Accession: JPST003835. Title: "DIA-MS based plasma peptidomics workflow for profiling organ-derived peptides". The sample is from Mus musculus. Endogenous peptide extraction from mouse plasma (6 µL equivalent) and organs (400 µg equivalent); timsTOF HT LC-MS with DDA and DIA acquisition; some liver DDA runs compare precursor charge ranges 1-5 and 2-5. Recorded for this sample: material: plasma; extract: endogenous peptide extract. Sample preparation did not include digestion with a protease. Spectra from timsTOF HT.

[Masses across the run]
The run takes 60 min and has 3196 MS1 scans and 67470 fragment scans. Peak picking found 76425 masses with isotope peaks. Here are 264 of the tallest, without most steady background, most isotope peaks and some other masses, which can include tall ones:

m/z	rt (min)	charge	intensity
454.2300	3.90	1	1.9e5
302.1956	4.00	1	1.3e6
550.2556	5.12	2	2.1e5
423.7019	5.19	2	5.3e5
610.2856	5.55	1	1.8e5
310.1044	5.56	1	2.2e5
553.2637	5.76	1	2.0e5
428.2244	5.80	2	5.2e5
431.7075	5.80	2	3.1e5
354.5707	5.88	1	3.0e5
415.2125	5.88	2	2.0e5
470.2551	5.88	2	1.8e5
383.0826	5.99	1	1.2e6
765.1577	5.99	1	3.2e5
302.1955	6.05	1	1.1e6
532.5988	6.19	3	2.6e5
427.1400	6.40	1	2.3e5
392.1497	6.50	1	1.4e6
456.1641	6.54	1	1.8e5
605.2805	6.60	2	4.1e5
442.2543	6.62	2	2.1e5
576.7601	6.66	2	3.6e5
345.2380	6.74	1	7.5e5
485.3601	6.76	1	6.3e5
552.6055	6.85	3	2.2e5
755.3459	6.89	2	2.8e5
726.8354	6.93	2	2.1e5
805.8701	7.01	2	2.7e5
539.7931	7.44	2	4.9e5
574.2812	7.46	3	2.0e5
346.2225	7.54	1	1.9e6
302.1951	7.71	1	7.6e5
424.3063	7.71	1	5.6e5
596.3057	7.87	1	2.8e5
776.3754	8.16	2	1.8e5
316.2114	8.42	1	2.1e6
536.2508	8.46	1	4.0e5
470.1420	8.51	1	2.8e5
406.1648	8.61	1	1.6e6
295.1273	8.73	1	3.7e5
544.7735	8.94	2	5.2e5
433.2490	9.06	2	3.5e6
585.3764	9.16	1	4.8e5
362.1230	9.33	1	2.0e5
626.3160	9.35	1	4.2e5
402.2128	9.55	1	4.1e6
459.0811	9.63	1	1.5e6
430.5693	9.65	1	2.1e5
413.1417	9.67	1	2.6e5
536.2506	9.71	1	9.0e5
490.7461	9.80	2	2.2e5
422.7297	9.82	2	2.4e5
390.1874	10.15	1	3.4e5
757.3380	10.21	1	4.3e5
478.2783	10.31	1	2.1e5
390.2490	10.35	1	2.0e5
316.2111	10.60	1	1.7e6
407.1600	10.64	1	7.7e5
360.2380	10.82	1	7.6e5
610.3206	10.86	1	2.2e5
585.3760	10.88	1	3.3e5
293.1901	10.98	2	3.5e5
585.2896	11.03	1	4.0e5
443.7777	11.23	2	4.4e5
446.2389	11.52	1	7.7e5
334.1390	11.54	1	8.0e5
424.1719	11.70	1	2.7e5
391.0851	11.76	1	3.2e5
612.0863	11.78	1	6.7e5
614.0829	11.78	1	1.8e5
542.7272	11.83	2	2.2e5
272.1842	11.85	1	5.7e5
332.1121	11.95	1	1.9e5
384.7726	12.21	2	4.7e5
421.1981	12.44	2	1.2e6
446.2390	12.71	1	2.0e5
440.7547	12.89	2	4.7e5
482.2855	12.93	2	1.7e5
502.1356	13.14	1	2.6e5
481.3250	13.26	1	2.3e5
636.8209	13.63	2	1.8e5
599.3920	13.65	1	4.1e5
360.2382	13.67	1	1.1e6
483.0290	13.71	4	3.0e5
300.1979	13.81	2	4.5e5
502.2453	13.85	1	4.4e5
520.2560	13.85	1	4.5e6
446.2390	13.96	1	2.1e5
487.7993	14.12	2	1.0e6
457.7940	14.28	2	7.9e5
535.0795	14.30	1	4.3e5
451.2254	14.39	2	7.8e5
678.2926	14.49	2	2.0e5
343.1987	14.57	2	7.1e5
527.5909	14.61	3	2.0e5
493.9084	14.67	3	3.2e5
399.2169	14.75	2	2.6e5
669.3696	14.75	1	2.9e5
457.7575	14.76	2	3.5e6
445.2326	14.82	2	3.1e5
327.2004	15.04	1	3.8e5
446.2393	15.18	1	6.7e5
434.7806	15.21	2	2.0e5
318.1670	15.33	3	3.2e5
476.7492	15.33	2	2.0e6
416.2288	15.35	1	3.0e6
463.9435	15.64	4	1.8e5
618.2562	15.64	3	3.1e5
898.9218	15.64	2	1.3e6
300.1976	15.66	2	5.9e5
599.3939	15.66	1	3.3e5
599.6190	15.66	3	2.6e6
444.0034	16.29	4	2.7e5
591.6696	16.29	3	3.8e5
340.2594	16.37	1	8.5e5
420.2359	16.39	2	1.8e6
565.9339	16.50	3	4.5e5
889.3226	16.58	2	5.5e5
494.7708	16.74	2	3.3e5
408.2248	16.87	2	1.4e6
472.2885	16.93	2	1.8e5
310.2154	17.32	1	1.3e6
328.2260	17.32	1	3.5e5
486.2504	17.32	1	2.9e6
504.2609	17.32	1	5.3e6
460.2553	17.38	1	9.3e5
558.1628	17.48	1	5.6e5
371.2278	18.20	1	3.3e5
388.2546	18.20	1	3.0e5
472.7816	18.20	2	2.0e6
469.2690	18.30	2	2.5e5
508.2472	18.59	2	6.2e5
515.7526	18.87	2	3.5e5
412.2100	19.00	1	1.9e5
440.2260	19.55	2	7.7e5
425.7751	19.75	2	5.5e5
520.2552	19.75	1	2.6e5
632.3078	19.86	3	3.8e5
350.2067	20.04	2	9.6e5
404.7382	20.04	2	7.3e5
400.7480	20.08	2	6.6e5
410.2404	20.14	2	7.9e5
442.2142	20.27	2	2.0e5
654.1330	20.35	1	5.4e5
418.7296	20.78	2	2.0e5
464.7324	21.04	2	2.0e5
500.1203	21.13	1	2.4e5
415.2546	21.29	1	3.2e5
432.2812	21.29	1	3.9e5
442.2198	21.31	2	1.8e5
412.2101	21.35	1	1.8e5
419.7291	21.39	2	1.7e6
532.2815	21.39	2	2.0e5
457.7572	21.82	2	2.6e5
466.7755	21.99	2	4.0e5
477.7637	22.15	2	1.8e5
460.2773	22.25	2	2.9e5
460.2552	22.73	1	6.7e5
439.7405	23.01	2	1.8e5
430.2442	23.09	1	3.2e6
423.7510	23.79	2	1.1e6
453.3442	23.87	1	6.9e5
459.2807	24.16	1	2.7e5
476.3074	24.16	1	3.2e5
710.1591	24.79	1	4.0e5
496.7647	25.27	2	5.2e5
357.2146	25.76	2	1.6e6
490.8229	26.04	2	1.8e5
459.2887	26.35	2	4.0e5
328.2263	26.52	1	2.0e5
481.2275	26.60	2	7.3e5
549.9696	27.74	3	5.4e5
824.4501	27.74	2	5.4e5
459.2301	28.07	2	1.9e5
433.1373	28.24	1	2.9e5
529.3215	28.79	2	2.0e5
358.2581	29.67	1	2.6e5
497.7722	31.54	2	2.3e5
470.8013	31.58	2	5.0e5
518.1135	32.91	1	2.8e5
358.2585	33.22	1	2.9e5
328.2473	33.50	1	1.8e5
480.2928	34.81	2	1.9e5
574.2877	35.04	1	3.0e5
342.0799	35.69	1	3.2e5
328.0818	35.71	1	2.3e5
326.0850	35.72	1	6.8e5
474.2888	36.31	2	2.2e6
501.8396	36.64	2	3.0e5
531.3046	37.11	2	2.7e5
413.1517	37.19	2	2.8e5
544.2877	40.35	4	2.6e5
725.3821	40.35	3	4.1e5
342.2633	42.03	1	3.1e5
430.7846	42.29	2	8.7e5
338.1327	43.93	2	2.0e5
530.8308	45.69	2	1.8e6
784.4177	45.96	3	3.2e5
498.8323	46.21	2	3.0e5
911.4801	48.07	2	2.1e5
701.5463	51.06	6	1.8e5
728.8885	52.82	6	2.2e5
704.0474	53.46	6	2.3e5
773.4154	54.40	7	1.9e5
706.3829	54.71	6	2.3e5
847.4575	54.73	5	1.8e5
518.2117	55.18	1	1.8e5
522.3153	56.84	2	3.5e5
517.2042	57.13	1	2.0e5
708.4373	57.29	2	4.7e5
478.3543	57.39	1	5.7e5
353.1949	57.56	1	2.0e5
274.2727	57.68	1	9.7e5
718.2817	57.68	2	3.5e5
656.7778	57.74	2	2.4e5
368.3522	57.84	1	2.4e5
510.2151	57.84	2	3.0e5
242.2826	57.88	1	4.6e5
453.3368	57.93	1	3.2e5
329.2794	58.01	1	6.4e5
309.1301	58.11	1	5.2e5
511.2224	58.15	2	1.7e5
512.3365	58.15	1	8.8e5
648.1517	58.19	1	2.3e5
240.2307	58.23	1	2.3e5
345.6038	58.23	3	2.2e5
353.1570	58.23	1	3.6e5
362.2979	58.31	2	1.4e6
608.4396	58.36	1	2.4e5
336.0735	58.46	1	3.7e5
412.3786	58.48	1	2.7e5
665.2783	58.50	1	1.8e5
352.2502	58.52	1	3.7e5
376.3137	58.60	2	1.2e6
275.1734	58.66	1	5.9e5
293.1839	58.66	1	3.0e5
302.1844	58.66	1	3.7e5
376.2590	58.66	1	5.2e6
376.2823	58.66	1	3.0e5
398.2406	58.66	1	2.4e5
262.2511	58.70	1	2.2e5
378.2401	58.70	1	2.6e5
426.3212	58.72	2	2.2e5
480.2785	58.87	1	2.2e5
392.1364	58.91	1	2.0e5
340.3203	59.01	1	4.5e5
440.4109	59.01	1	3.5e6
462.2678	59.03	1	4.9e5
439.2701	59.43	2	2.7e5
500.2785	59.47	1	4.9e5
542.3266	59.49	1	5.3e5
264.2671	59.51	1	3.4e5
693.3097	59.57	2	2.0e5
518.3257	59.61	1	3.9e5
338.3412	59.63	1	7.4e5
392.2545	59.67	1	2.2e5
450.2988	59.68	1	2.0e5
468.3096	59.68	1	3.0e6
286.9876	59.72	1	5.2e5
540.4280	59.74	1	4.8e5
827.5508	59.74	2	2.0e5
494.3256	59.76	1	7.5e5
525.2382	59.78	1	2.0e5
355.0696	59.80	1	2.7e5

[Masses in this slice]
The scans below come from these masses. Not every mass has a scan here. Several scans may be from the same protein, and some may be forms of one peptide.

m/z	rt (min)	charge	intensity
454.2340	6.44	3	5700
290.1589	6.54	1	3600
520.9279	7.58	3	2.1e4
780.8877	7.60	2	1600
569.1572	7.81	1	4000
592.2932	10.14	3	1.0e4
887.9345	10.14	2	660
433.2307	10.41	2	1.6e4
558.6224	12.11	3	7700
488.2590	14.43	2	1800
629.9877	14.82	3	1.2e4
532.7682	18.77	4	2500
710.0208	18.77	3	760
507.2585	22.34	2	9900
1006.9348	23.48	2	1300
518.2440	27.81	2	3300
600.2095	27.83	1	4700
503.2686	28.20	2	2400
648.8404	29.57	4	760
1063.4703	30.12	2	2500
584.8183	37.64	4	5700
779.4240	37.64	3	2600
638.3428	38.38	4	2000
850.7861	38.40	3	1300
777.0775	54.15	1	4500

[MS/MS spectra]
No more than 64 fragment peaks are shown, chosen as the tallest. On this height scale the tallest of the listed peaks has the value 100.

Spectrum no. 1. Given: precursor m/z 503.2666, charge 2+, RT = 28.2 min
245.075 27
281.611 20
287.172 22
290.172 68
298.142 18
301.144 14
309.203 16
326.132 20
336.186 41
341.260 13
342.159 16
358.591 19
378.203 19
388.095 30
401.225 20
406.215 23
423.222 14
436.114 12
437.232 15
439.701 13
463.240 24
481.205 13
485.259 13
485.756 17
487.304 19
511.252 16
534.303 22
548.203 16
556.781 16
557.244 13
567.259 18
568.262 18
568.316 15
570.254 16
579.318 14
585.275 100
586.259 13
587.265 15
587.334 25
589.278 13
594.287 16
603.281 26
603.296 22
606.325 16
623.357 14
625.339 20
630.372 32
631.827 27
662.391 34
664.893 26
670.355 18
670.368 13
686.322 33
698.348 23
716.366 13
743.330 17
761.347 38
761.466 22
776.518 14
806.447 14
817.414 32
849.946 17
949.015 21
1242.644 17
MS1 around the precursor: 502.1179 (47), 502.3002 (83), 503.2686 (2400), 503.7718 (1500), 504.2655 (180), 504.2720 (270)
Likeliest peptide: EDVKMITGL (confident, 99%)
Peak annotations:
- y3, 290.172
- y5, 534.303
- y6, 662.391
- y7, 761.466
- b2, 245.075
- b5, 603.281
- b6, 716.366
- b7, 817.414
- b3-H2O, 326.132
- b5-H2O, 585.275
- b5-NH3, 586.259
- b6-H2O, 698.348

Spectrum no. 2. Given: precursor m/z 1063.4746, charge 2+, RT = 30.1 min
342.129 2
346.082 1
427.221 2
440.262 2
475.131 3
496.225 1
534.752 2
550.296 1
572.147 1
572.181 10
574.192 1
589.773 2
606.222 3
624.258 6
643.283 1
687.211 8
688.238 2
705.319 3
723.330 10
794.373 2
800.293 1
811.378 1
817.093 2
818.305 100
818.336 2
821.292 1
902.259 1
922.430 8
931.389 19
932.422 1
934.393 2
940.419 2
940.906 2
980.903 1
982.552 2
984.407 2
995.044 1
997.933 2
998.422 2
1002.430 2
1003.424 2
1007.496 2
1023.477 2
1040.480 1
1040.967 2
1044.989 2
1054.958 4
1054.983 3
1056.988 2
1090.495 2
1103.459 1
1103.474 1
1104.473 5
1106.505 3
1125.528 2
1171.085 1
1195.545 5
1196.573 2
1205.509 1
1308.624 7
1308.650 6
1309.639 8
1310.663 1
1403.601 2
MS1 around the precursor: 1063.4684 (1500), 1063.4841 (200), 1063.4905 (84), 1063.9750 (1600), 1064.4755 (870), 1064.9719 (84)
Likeliest peptide: EHDLEVAQTTALPDEDDDL (confident, 99%)
Peak annotations:
- y5, 606.222
- y7, 818.305
- y8, 931.389
- y9, 1002.430
- y10, 1103.474
- y13, 1403.601
- b5, 624.258
- b6, 723.330
- b7, 794.373
- b8, 922.430
- b9, 1023.477
- b11, 1195.545
- b12, 1308.650
- b17^2, 940.419
- b18^2, 997.933
- y7-H2O, 800.293
- y9-H2O, 984.407
- b6-H2O, 705.319
- b10-H2O, 1106.505
- b11-NH3^2, 589.773
- prec-NH3^2, 1054.958
- internal-PDE, 342.129
- internal-DEDD, 475.131
- internal-PDEDD, 572.181
- internal-PDEDDD, 687.211

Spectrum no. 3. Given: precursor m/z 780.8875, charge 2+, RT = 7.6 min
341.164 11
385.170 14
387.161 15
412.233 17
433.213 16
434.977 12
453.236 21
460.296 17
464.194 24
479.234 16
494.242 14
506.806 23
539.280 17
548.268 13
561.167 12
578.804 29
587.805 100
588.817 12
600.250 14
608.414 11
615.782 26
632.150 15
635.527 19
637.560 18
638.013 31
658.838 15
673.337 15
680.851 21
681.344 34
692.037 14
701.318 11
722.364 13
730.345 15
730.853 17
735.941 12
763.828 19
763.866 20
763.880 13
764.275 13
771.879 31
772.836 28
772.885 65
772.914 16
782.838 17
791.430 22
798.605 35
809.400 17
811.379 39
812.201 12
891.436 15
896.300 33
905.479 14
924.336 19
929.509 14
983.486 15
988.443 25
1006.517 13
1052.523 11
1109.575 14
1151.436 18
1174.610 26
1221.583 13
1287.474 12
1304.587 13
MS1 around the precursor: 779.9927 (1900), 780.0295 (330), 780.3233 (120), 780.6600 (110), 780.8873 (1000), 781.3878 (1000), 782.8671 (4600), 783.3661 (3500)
Likeliest peptide: EAWPATDKTKREE (fairly confident, 90%)
Peak annotations:
- y7, 905.479
- y7^2, 453.236
- y8, 1006.517
- y9^2, 539.280
- y10, 1174.610
- y10^2, 587.805
- y11^2, 680.851
- b3, 387.161
- y10-H2O^2, 578.804
- prec-H2O^2, 771.879
- internal-PATD, 385.170

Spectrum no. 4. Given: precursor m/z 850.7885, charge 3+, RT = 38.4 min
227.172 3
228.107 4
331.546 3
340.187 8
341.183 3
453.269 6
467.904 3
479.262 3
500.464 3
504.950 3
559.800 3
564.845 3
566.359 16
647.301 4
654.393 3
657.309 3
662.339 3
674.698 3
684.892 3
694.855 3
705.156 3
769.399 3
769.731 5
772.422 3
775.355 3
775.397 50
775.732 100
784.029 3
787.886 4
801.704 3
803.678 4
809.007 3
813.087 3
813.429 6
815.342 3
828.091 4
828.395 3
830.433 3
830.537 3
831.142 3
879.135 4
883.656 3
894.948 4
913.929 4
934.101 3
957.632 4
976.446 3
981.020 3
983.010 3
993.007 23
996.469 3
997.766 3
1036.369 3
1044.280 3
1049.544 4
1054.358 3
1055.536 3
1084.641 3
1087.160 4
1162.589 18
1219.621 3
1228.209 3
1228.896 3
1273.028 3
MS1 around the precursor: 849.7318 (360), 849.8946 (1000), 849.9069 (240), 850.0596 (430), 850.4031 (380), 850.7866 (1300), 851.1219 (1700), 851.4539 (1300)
Likeliest peptide: ILPELPLEAWPATDKTKREEVD (fairly confident, 90%)
Peak annotations:
- y5, 647.301
- y6, 775.397
- y12^2, 694.855
- y13^2, 787.886
- y17^2, 993.007
- y18^2, 1049.544
- y20^2, 1162.589
- y21^3, 813.087
- b2, 227.172
- b4, 453.269
- b5, 566.359
- internal-LPE, 340.187
- y21^3 13C, 813.429

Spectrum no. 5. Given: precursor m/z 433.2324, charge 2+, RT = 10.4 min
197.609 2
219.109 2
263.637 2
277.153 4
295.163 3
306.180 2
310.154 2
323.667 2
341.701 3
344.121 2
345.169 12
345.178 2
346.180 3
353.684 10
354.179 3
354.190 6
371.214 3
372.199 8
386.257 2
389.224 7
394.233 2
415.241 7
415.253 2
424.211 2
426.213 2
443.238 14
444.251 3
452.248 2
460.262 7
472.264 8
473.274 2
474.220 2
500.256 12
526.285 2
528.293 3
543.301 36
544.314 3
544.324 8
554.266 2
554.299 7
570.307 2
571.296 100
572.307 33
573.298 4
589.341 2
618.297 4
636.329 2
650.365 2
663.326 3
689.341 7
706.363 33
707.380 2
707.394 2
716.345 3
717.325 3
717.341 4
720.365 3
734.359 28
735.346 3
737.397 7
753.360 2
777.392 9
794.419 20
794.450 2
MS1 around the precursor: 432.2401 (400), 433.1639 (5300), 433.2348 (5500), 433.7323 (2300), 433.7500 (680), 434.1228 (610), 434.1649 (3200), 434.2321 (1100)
Likeliest peptide: AGSRAQYL (confident, 99%)
Peak annotations:
- y2, 295.163
- y5, 650.365
- y6, 737.397
- y7, 794.419
- b4, 372.199
- b5, 443.238
- b6, 571.296
- b7, 734.359
- y6-NH3, 720.365
- y7-NH3, 777.392
- b4-H2O, 354.190
- b5-NH3, 426.213
- b6-NH3, 554.266
- b7-H2O, 716.345
- a5, 415.241
- a6, 543.301
- a7, 706.363

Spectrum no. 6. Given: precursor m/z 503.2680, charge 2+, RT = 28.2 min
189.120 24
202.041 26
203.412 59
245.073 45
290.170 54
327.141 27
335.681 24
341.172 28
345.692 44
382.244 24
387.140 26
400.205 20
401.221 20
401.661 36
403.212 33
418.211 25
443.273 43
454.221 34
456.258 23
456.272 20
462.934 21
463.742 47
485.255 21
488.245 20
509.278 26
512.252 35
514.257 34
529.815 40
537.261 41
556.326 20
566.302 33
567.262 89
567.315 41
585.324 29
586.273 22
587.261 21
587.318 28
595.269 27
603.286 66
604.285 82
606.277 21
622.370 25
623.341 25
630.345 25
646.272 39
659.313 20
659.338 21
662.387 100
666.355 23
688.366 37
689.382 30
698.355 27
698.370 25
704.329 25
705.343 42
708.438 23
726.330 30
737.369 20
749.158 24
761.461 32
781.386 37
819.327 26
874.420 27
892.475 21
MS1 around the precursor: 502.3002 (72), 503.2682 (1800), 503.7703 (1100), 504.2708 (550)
The same precursor as scan 1 and at about the same time. Recurring here: that scan's b2, b5, y3, y6 and y7.
Likeliest peptide: EDVKMITGL (confident, 98%)
Peak annotations:
- y2, 189.120
- y3, 290.170
- y6, 662.387
- y7, 761.461
- b2, 245.073
- b5, 603.286
- b8, 874.420
- b4-H2O, 454.221
- b6-H2O, 698.355
- b7-H2O^2, 400.205

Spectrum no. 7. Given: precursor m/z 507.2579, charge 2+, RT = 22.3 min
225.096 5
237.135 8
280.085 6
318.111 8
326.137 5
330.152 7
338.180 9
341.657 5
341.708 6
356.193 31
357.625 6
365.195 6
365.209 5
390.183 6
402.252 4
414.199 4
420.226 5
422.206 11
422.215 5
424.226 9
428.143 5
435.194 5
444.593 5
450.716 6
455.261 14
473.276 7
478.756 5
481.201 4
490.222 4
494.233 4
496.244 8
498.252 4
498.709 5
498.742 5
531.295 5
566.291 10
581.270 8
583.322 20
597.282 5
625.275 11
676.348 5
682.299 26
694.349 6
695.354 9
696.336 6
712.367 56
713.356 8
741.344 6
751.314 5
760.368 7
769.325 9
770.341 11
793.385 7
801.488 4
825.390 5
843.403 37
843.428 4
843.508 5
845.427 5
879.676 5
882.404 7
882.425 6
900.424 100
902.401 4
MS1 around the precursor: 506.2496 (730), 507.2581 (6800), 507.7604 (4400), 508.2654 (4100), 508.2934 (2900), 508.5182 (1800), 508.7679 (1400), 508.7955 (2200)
Likeliest peptide: LGMEQVHSL (confident, 99%)
Peak annotations:
- y3, 356.193
- y4, 455.261
- y5, 583.322
- y6, 712.367
- y7, 843.403
- y7^2, 422.206
- y8, 900.424
- y8^2, 450.716
- b8, 882.404
- y3-H2O, 338.180
- y5-NH3, 566.291
- y6-H2O, 694.349
- y7-H2O, 825.390
- prec-H2O^2, 498.252
- prec-NH3^2, 498.742
- internal-VH, 237.135
- internal-GME, 318.111
- internal-QVH, 365.195
- internal-EQVH, 494.233

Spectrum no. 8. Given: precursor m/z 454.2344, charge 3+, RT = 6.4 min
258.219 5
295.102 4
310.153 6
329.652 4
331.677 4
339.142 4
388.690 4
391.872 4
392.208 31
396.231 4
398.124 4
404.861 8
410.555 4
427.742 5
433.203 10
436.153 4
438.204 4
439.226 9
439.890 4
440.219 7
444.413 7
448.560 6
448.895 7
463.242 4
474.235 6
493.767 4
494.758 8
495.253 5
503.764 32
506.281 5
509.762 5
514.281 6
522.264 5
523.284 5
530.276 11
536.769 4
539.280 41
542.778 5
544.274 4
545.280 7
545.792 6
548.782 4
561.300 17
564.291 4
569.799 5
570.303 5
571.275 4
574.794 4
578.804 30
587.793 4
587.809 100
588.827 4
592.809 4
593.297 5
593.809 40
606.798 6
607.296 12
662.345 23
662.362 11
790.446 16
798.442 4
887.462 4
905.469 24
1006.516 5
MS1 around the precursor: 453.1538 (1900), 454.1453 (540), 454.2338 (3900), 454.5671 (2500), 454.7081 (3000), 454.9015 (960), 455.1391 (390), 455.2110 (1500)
Relative to scan 3, this peptide measures about 200.08 Da lighter. Shared peaks include scan 3's y7, y8, y9^2 and y10^2.
Likeliest peptide: WPATDKTKREE (confident, 99%)
Peak annotations:
- y3, 433.203
- y4, 561.300
- y5, 662.345
- y5^2, 331.677
- y6, 790.446
- y7, 905.469
- y8, 1006.516
- y8^2, 503.764
- y9^2, 539.280
- y10^2, 587.809
- y10^3, 392.208
- y4-NH3, 544.274
- y7-H2O, 887.462
- y8-H2O^2, 494.758
- y8-NH3^2, 495.253
- y9-H2O^2, 530.276
- y10-H2O^2, 578.804
- prec-NH3^3, 448.560
- prec-NH3^3 13C, 448.895

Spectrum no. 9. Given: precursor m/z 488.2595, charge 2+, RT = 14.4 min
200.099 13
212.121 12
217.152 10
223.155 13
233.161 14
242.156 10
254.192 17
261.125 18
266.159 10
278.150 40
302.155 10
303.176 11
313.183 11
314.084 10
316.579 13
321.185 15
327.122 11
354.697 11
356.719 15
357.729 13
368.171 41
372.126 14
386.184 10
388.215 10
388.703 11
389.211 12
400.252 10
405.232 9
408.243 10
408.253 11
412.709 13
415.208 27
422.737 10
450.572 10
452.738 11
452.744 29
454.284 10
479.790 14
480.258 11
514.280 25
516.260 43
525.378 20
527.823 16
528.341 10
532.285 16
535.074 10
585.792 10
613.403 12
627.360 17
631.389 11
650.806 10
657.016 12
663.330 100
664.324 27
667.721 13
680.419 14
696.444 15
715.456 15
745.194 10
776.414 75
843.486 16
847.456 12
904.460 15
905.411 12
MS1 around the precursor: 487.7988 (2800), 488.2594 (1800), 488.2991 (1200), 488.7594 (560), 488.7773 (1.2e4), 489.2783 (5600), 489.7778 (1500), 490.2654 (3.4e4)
Likeliest peptide: AGALFTHKM (confident, 99%)
Peak annotations:
- y2, 278.150
- y3, 415.208
- y4, 516.260
- y5, 663.330
- y6, 776.414
- y6^2, 388.703
- y7, 847.456
- y8, 904.460
- y8^2, 452.738
- b3, 200.099
- b4, 313.183
- y2-NH3, 261.125
- internal-GALF, 389.211

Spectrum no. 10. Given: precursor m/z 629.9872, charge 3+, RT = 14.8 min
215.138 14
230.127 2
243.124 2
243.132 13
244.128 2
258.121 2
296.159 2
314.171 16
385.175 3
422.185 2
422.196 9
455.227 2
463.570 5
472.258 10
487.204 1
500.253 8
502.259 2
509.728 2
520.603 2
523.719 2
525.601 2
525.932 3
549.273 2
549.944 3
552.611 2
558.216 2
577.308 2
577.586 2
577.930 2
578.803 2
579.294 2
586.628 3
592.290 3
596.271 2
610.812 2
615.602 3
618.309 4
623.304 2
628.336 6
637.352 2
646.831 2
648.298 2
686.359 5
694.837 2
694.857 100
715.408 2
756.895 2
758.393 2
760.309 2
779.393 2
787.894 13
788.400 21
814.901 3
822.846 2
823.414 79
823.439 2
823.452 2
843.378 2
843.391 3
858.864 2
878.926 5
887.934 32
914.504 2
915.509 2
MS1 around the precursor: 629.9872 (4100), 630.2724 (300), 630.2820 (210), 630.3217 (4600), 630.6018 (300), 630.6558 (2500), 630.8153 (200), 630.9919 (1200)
Relative to scan 4, this peptide measures about 662.40 Da lighter. Recurring here: scan 4's y12^2 and y13^2. Shifted by that mass, divided by the ion's charge: scan 4's y21^3 to 592.290 (y15^3 here).
Likeliest peptide: LEAWPATDKTKREEVD (fairly confident, 90%)
Peak annotations:
- y10^2, 610.812
- y12^2, 694.857
- y13^2, 787.894
- y13^3, 525.601
- y14^2, 823.414
- y15^2, 887.934
- y15^3, 592.290
- b2, 243.132
- b3, 314.171
- b4, 500.253
- y14-NH3^2, 814.901
- y15-H2O^2, 878.926
- b3-H2O, 296.159
- b5-H2O, 579.294
- a2, 215.138
- a4, 472.258
- internal-DK, 244.128
- internal-PATD, 385.175
- y13^3 13C, 525.932
- y13^2 13C, 788.400

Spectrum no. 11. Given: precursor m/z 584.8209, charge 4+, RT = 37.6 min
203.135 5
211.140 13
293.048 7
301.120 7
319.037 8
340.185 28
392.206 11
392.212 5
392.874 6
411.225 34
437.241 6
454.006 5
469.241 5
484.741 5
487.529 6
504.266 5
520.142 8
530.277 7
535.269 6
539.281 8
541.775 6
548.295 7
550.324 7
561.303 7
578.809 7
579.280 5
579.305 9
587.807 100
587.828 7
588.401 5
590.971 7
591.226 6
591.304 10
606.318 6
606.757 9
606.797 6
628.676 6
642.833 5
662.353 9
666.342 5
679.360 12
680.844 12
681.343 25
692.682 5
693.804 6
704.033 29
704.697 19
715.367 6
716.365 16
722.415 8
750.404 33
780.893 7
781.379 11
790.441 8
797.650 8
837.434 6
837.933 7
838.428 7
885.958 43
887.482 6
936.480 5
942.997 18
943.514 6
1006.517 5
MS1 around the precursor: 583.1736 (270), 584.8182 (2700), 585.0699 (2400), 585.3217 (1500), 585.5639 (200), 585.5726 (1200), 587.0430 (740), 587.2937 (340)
Against scan 4, this peptide measures about 214.09 Da lighter. Moved by the same mass, divided by the ion's charge: scan 4's y6 to 561.303 (y4 here), y12^2 to 587.807 (y10^2 here), y13^2 to 680.844 (y11^2 here), y17^2 to 885.958 (y15^2 here).
Likeliest peptide: ILPELPLEAWPATDKTKREE (confident, 99%)
Peak annotations:
- y4, 561.303
- y5, 662.353
- y6, 790.441
- y8, 1006.517
- y9^2, 539.281
- y10^2, 587.807
- y10^3, 392.206
- y11^2, 680.844
- y12^2, 716.365
- y13^2, 780.893
- y14^2, 837.434
- y15^2, 885.958
- y15^3, 590.971
- y16^3, 628.676
- y18^3, 704.033
- y9-H2O^2, 530.277
- y10-H2O^2, 578.809
- y10-NH3^2, 579.305
- b17-H2O^2, 943.514
- internal-LPE, 340.185
- internal-PLEA, 411.225
- internal-PELP, 437.241
- internal-PELPL, 550.324
- y15^3 13C, 591.304
- y14^2 13C, 837.933
- y14^2 13C2, 838.428

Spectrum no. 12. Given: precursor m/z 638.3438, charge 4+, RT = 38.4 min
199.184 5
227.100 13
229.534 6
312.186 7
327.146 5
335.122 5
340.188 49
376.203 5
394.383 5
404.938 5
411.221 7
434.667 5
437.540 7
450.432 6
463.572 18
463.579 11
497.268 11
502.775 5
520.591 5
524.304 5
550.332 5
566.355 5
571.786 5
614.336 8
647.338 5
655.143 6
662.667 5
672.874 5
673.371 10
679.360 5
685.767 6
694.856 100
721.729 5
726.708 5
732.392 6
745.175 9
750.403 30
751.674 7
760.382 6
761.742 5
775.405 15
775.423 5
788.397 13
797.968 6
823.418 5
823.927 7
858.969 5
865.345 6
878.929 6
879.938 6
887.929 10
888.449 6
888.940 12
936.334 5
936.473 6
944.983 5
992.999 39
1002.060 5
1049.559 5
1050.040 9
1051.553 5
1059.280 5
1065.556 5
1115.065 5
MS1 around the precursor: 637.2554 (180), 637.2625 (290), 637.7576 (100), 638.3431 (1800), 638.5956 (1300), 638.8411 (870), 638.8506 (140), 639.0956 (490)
Same neutral mass as scan 4, in a different charge state and at about the same time. Shared peaks include that scan's b5, y6, y12^2, y17^2 and y18^2.
Likeliest peptide: ILPELPLEAWPATDKTKREEVD (fairly confident, 90%)
Peak annotations:
- y6, 775.405
- y8^2, 502.775
- y12^2, 694.856
- y12^3, 463.572
- y14^2, 823.418
- y15^2, 887.929
- y17^2, 992.999
- y18^2, 1049.559
- b5, 566.355
- y15-H2O^2, 878.929
- a2, 199.184
- internal-LPE, 340.188
- y14^2 13C, 823.927

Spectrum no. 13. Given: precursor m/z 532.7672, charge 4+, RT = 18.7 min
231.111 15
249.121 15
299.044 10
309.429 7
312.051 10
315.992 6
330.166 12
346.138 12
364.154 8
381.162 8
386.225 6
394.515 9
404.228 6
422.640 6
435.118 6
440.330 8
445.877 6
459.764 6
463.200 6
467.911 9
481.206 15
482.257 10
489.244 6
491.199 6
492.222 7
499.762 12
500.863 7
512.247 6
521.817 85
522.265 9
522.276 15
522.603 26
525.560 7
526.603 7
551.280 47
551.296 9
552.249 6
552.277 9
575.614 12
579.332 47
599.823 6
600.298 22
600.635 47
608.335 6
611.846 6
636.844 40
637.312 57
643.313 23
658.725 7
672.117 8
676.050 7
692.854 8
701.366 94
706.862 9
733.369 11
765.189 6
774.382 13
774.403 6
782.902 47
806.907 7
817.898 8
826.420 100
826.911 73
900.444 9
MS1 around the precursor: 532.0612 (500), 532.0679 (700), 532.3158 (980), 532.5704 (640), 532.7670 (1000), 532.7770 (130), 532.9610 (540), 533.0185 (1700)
Likeliest peptide: SLEFSYEDDKPTKRARW (confident, 99%)
Peak annotations:
- y8^2, 521.817
- y9^2, 579.332
- y10^2, 636.844
- y11^2, 701.366
- y11^3, 467.911
- y12^2, 782.902
- y12^3, 522.265
- y13^2, 826.420
- y13^3, 551.280
- y14^3, 600.298
- y15^3, 643.313
- b3, 330.166
- y11-NH3^2, 692.854
- y12-NH3^2, 774.382
- y13-NH3^2, 817.898

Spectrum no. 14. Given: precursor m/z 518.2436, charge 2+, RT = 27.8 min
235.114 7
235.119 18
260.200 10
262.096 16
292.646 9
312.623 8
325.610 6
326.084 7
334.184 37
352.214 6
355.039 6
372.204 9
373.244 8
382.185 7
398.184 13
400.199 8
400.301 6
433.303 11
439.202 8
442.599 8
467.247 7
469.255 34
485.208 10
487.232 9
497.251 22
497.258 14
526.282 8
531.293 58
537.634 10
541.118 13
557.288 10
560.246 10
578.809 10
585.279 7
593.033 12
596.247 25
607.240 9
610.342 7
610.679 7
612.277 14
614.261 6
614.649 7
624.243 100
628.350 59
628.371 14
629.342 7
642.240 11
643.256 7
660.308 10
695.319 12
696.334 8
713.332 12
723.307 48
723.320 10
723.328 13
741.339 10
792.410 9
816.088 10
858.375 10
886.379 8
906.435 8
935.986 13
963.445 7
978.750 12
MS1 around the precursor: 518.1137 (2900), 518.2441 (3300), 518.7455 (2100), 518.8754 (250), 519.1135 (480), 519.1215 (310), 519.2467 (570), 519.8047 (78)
Likeliest peptide: EDYPHVYL (confident, 98%)
Peak annotations:
- y4, 531.293
- y5, 628.350
- y7, 906.435
- b5, 642.240
- b5-H2O, 624.243
- b5-H2O^2, 312.623
- b6-H2O, 723.307
- b7-H2O, 886.379
- a5, 614.261
- internal-YPH, 398.184
- internal-HVY, 400.199
- internal-YPHV, 497.251

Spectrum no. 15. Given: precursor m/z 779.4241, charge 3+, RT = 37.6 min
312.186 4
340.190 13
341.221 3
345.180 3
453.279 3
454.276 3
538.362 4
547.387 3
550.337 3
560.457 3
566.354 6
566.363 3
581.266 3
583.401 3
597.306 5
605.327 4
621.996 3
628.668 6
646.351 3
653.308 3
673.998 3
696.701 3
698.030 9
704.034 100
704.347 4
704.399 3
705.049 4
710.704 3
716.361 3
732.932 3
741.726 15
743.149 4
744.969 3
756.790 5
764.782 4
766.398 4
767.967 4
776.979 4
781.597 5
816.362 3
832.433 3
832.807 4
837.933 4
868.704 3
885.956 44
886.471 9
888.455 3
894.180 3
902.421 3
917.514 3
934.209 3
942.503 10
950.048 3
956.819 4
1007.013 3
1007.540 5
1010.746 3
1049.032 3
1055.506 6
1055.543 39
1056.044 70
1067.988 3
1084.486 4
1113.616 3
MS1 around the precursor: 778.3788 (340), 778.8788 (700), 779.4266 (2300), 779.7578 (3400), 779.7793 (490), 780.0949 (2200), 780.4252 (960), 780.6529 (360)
The same neutral mass as scan 11, in a different charge state and at about the same time. Shared peaks include scan 11's y12^2, y15^2 and y18^3.
Likeliest peptide: ILPELPLEAWPATDKTKREE (fairly confident, 90%)
Peak annotations:
- y12^2, 716.361
- y15^2, 885.956
- y16^2, 942.503
- y17^2, 1007.013
- y18^2, 1055.543
- y18^3, 704.034
- y19^3, 741.726
- b4, 453.279
- b5, 566.354
- y7-NH3, 888.455
- a5, 538.362
- internal-PLEAW, 597.306
- y18^2 13C, 1056.044

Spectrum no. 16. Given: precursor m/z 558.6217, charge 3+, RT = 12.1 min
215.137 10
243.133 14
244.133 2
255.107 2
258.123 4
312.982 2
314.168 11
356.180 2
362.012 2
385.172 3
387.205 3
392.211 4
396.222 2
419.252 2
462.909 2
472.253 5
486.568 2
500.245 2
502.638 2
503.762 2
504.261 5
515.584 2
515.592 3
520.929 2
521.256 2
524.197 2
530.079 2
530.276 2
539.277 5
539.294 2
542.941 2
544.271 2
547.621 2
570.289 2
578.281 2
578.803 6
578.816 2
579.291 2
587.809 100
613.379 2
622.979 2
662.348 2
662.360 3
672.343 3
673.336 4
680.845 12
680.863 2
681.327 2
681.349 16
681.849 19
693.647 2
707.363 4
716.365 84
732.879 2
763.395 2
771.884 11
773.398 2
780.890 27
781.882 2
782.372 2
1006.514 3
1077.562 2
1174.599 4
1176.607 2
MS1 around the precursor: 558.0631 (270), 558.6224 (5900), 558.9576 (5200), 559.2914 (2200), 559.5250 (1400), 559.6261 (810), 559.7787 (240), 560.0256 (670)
Against scan 3, the neutral mass is about 113.08 Da heavier. Shared peaks include scan 3's y8, y9^2, y10, y10^2 and y11^2. Shifted by that mass: scan 3's b3 to 500.245 (b4 here).
Likeliest peptide: LEAWPATDKTKREE (confident, 99%)
Peak annotations:
- y5, 662.348
- y8, 1006.514
- y8^2, 503.762
- y9, 1077.562
- y9^2, 539.277
- y10, 1174.599
- y10^2, 587.809
- y11^2, 680.845
- y12^2, 716.365
- y13^2, 780.890
- y13^3, 520.929
- b2, 243.133
- b3, 314.168
- b4, 500.245
- y4-NH3, 544.271
- y6-NH3^2, 387.205
- y9-H2O^2, 530.276
- y10-H2O^2, 578.803
- y11-NH3^2, 672.343
- y12-H2O^2, 707.363
- y13-H2O^2, 771.884
- b5-H2O, 579.291
- a2, 215.137
- a4, 472.253
- internal-AW, 258.123
- internal-PATD, 385.172
- y11^2 13C, 681.349
- y11^2 13C2, 681.849

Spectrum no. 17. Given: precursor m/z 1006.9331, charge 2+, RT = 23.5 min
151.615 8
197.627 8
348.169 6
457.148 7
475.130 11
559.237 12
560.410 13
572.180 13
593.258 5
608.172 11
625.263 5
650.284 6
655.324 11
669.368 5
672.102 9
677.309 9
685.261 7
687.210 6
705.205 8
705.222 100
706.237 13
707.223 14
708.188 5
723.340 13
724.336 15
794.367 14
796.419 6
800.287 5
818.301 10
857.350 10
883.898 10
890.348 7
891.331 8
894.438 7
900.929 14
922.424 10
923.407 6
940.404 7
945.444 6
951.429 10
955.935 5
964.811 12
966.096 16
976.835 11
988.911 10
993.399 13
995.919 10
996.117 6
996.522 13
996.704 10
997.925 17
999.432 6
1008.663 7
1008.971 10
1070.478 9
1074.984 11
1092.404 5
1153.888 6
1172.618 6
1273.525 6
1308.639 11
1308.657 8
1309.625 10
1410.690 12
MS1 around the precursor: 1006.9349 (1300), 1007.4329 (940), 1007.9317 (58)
Relative to scan 2, this peptide measures about 113.08 Da lighter. The peaks in common include that scan's b6, b7, b8, b12 and b17^2. Shifted by that mass: that scan's y7 to 705.222 (y6 here), y8 to 818.301 (y7 here).
Likeliest peptide: EHDLEVAQTTALPDEDDD (fairly confident, 90%)
Peak annotations:
- y5, 608.172
- y6, 705.222
- y7, 818.301
- b6, 723.340
- b7, 794.367
- b8, 922.424
- b12, 1308.639
- b17^2, 940.404
- y4-H2O, 475.130
- y6-H2O, 687.210
- y7-H2O, 800.287
- y12-NH3, 1273.525
- prec-H2O^2, 997.925
- internal-PDEDD, 572.180

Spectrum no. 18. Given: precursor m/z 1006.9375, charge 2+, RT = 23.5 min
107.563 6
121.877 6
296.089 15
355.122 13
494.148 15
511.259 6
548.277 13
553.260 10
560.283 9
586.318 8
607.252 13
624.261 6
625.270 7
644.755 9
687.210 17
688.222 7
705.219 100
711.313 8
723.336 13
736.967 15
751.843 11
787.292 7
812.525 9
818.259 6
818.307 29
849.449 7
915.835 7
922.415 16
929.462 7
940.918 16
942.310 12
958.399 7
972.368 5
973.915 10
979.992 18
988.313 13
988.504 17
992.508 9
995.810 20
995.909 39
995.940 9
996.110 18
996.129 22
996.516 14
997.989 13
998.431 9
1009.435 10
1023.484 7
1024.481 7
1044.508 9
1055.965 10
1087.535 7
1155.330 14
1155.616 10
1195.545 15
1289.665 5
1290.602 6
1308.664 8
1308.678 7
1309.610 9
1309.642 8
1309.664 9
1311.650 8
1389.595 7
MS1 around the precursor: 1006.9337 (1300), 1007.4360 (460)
The same precursor as scan 17 and at about the same time. Shared peaks include scan 17's b6, b8, b12, y6 and y7.
Likeliest peptide: EHDLEVAQTTALPDEDDD (fairly confident, 90%)
Peak annotations:
- y6, 705.219
- y7, 818.307
- y13, 1389.595
- b5, 624.261
- b6, 723.336
- b8, 922.415
- b9, 1023.484
- b11, 1195.545
- b12, 1308.664
- y6-H2O, 687.210
- y9-H2O, 972.368
- prec-NH3^2, 998.431
- b9 13C, 1024.481

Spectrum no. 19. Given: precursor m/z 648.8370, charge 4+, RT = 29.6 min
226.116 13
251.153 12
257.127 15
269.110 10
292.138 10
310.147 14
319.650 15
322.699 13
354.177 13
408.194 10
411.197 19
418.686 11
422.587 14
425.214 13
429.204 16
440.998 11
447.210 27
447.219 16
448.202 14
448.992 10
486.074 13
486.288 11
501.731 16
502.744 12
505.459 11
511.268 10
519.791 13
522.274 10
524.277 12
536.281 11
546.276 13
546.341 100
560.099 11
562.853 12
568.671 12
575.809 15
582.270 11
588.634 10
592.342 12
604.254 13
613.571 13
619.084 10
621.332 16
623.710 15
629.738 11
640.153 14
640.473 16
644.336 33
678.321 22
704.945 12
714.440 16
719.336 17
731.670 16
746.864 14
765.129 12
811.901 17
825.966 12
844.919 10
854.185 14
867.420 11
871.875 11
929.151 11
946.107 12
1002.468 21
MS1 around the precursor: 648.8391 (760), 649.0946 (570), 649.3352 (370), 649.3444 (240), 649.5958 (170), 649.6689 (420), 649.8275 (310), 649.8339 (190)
Likeliest peptide: HLPVVPAQQPVAPQQPMMPVPGHH (fairly confident, 90%)
Peak annotations:
- y4, 447.210
- y5, 546.276
- y9, 1002.468
- y9^2, 501.731
- y12^2, 678.321
- y15^2, 811.901
- b2, 251.153
- b5, 546.341
- b7, 714.440
- y16-NH3^2, 867.420
- prec-H2O^4, 644.336
- internal-PGH, 292.138
- internal-QQP, 354.177
- internal-PAQQ, 425.214
- internal-PQQPM, 582.270
- internal-PVVPAQ, 592.342
- internal-PAQQPV, 621.332

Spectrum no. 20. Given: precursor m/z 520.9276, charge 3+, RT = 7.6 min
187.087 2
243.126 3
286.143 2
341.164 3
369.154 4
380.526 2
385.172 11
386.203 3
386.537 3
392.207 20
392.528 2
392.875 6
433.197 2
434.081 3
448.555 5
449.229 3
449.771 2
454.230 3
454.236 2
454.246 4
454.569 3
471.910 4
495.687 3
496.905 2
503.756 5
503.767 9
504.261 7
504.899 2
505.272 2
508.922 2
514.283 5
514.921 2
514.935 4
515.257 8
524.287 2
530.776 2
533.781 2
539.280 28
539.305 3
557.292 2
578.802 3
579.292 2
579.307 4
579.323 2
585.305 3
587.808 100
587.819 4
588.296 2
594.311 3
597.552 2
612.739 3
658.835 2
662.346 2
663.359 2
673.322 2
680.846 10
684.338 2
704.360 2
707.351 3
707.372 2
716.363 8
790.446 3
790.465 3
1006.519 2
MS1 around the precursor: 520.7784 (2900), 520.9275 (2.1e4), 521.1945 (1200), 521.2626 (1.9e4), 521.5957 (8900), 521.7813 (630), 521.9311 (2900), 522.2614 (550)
Same neutral mass as scan 3, at another charge and at about the same time. The peaks in common include scan 3's y8, y9^2, y10^2 and y11^2.
Likeliest peptide: EAWPATDKTKREE (confident, 99%)
Peak annotations:
- y3, 433.197
- y5, 662.346
- y6, 790.446
- y8, 1006.519
- y8^2, 503.767
- y9^2, 539.280
- y10^2, 587.808
- y10^3, 392.207
- y11^2, 680.846
- y11^3, 454.236
- y12^2, 716.363
- b12^2, 707.351
- y9-NH3^2, 530.776
- y10-H2O^2, 578.802
- y10-NH3^2, 579.292
- b3-H2O, 369.154
- prec-H2O^3, 514.921
- prec-NH3^3, 515.257
- internal-PATD, 385.172
- y10-H2O^2 13C, 579.307

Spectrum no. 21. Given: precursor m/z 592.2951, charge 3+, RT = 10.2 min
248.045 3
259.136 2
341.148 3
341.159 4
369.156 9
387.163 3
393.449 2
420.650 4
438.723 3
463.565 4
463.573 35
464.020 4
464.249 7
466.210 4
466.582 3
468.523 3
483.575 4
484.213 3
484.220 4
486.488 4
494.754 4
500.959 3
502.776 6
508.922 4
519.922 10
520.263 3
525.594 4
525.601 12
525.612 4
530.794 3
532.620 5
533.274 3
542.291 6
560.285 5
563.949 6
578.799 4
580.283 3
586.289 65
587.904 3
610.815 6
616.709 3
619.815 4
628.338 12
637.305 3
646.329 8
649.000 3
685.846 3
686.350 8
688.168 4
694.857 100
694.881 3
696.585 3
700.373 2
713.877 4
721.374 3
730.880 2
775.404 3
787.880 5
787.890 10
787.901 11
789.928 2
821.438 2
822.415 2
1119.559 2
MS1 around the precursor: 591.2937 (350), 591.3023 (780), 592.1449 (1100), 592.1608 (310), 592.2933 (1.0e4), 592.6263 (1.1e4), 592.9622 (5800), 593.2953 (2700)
Relative to scan 10, the neutral mass is about 113.08 Da lighter. The peaks in common include scan 10's y10^2, y12^2, y13^2 and y13^3.
Likeliest peptide: EAWPATDKTKREEVD (confident, 99%)
Peak annotations:
- y6, 775.404
- y7^2, 438.723
- y8^2, 502.776
- y9, 1119.559
- y9^2, 560.285
- y10^2, 610.815
- y11^2, 646.329
- y12^2, 694.857
- y12^3, 463.573
- y13^2, 787.890
- y13^3, 525.601
- b3, 387.163
- b4, 484.220
- y12-H2O^2, 685.846
- y12-NH3^2, 686.350
- b3-H2O, 369.156
- b4-H2O, 466.210
- prec-H2O^3, 586.289

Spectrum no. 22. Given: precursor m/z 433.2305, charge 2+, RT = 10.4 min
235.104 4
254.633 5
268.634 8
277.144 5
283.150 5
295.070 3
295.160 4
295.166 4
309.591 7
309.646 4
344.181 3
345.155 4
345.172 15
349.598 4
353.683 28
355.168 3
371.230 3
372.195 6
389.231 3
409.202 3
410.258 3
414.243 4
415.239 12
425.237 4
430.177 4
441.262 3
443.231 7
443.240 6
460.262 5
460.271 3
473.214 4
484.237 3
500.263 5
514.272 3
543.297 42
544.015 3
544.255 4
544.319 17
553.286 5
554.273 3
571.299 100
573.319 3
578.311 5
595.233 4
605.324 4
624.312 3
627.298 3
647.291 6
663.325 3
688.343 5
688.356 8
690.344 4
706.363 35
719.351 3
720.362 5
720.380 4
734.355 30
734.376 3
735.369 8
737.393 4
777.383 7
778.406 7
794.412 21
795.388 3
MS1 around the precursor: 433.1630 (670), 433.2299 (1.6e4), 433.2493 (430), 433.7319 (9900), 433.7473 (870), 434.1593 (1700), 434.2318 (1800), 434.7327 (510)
Same precursor as scan 5 and at about the same time. The peaks in common include scan 5's b4, b5, b6, b7, y2, y6 and y7.
Likeliest peptide: AGSRAQYL (confident, 99%)
Peak annotations:
- y2, 295.166
- y6, 737.393
- y7, 794.412
- b4, 372.195
- b5, 443.240
- b6, 571.299
- b7, 734.355
- y6-NH3, 720.362
- y7-NH3, 777.383
- b4-NH3, 355.168
- b6-H2O, 553.286
- b6-NH3, 554.273
- b6-H2O^2, 277.144
- a5, 415.239
- a6, 543.297
- a7, 706.363

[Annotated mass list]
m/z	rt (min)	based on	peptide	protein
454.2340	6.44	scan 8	WPATDKTKREE	Amelx
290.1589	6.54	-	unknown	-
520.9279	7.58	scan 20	EAWPATDKTKREE	Amelx
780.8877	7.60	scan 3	EAWPATDKTKREE	Amelx
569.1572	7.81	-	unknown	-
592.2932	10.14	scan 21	EAWPATDKTKREEVD	Amelx
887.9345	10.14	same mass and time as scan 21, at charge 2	EAWPATDKTKREEVD	Amelx
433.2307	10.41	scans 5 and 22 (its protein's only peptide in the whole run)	AGSRAQYL	RIKEN cDNA D630039A03 gene (Q8K0M7) (rests on one peptide)
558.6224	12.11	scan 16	LEAWPATDKTKREE	Amelx
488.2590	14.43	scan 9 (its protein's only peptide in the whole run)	AGALFTHKM	Zfx (rests on one peptide)
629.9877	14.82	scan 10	LEAWPATDKTKREEVD	Amelx
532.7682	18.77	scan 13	SLEFSYEDDKPTKRARW	Pxdn
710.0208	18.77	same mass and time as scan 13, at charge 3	SLEFSYEDDKPTKRARW	Pxdn
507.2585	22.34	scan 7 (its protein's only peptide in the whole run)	LGMEQVHSL	Ly6e (rests on one peptide)
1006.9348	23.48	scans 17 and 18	EHDLEVAQTTALPDEDDD	Ran
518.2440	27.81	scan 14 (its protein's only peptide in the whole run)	EDYPHVYL	Tram2 (rests on one peptide)
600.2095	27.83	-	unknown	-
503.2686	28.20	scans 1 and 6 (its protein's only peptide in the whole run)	EDVKMITGL	Mcm2 (rests on one peptide)
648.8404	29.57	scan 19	HLPVVPAQQPVAPQQPMMPVPGHH	Amelx
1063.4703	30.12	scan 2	EHDLEVAQTTALPDEDDDL	Ran
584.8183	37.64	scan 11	ILPELPLEAWPATDKTKREE	Amelx
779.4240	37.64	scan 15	ILPELPLEAWPATDKTKREE	Amelx
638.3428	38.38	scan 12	ILPELPLEAWPATDKTKREEVD	Amelx
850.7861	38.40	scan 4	ILPELPLEAWPATDKTKREEVD	Amelx
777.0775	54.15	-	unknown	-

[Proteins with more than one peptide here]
- Scans 2, 17 and 18: 2 peptides of GTP-binding nuclear protein Ran (Ran, P62827). These scans cover residues 198-216 of its 216 residues.
- Scans 3, 4, 8, 10, 11, 12, 15, 16, 19, 20 and 21: 8 peptides of Amelogenin, X isoform (Amelx, P63277). These scans cover residues 99-122 and 189-210 of its 210 residues.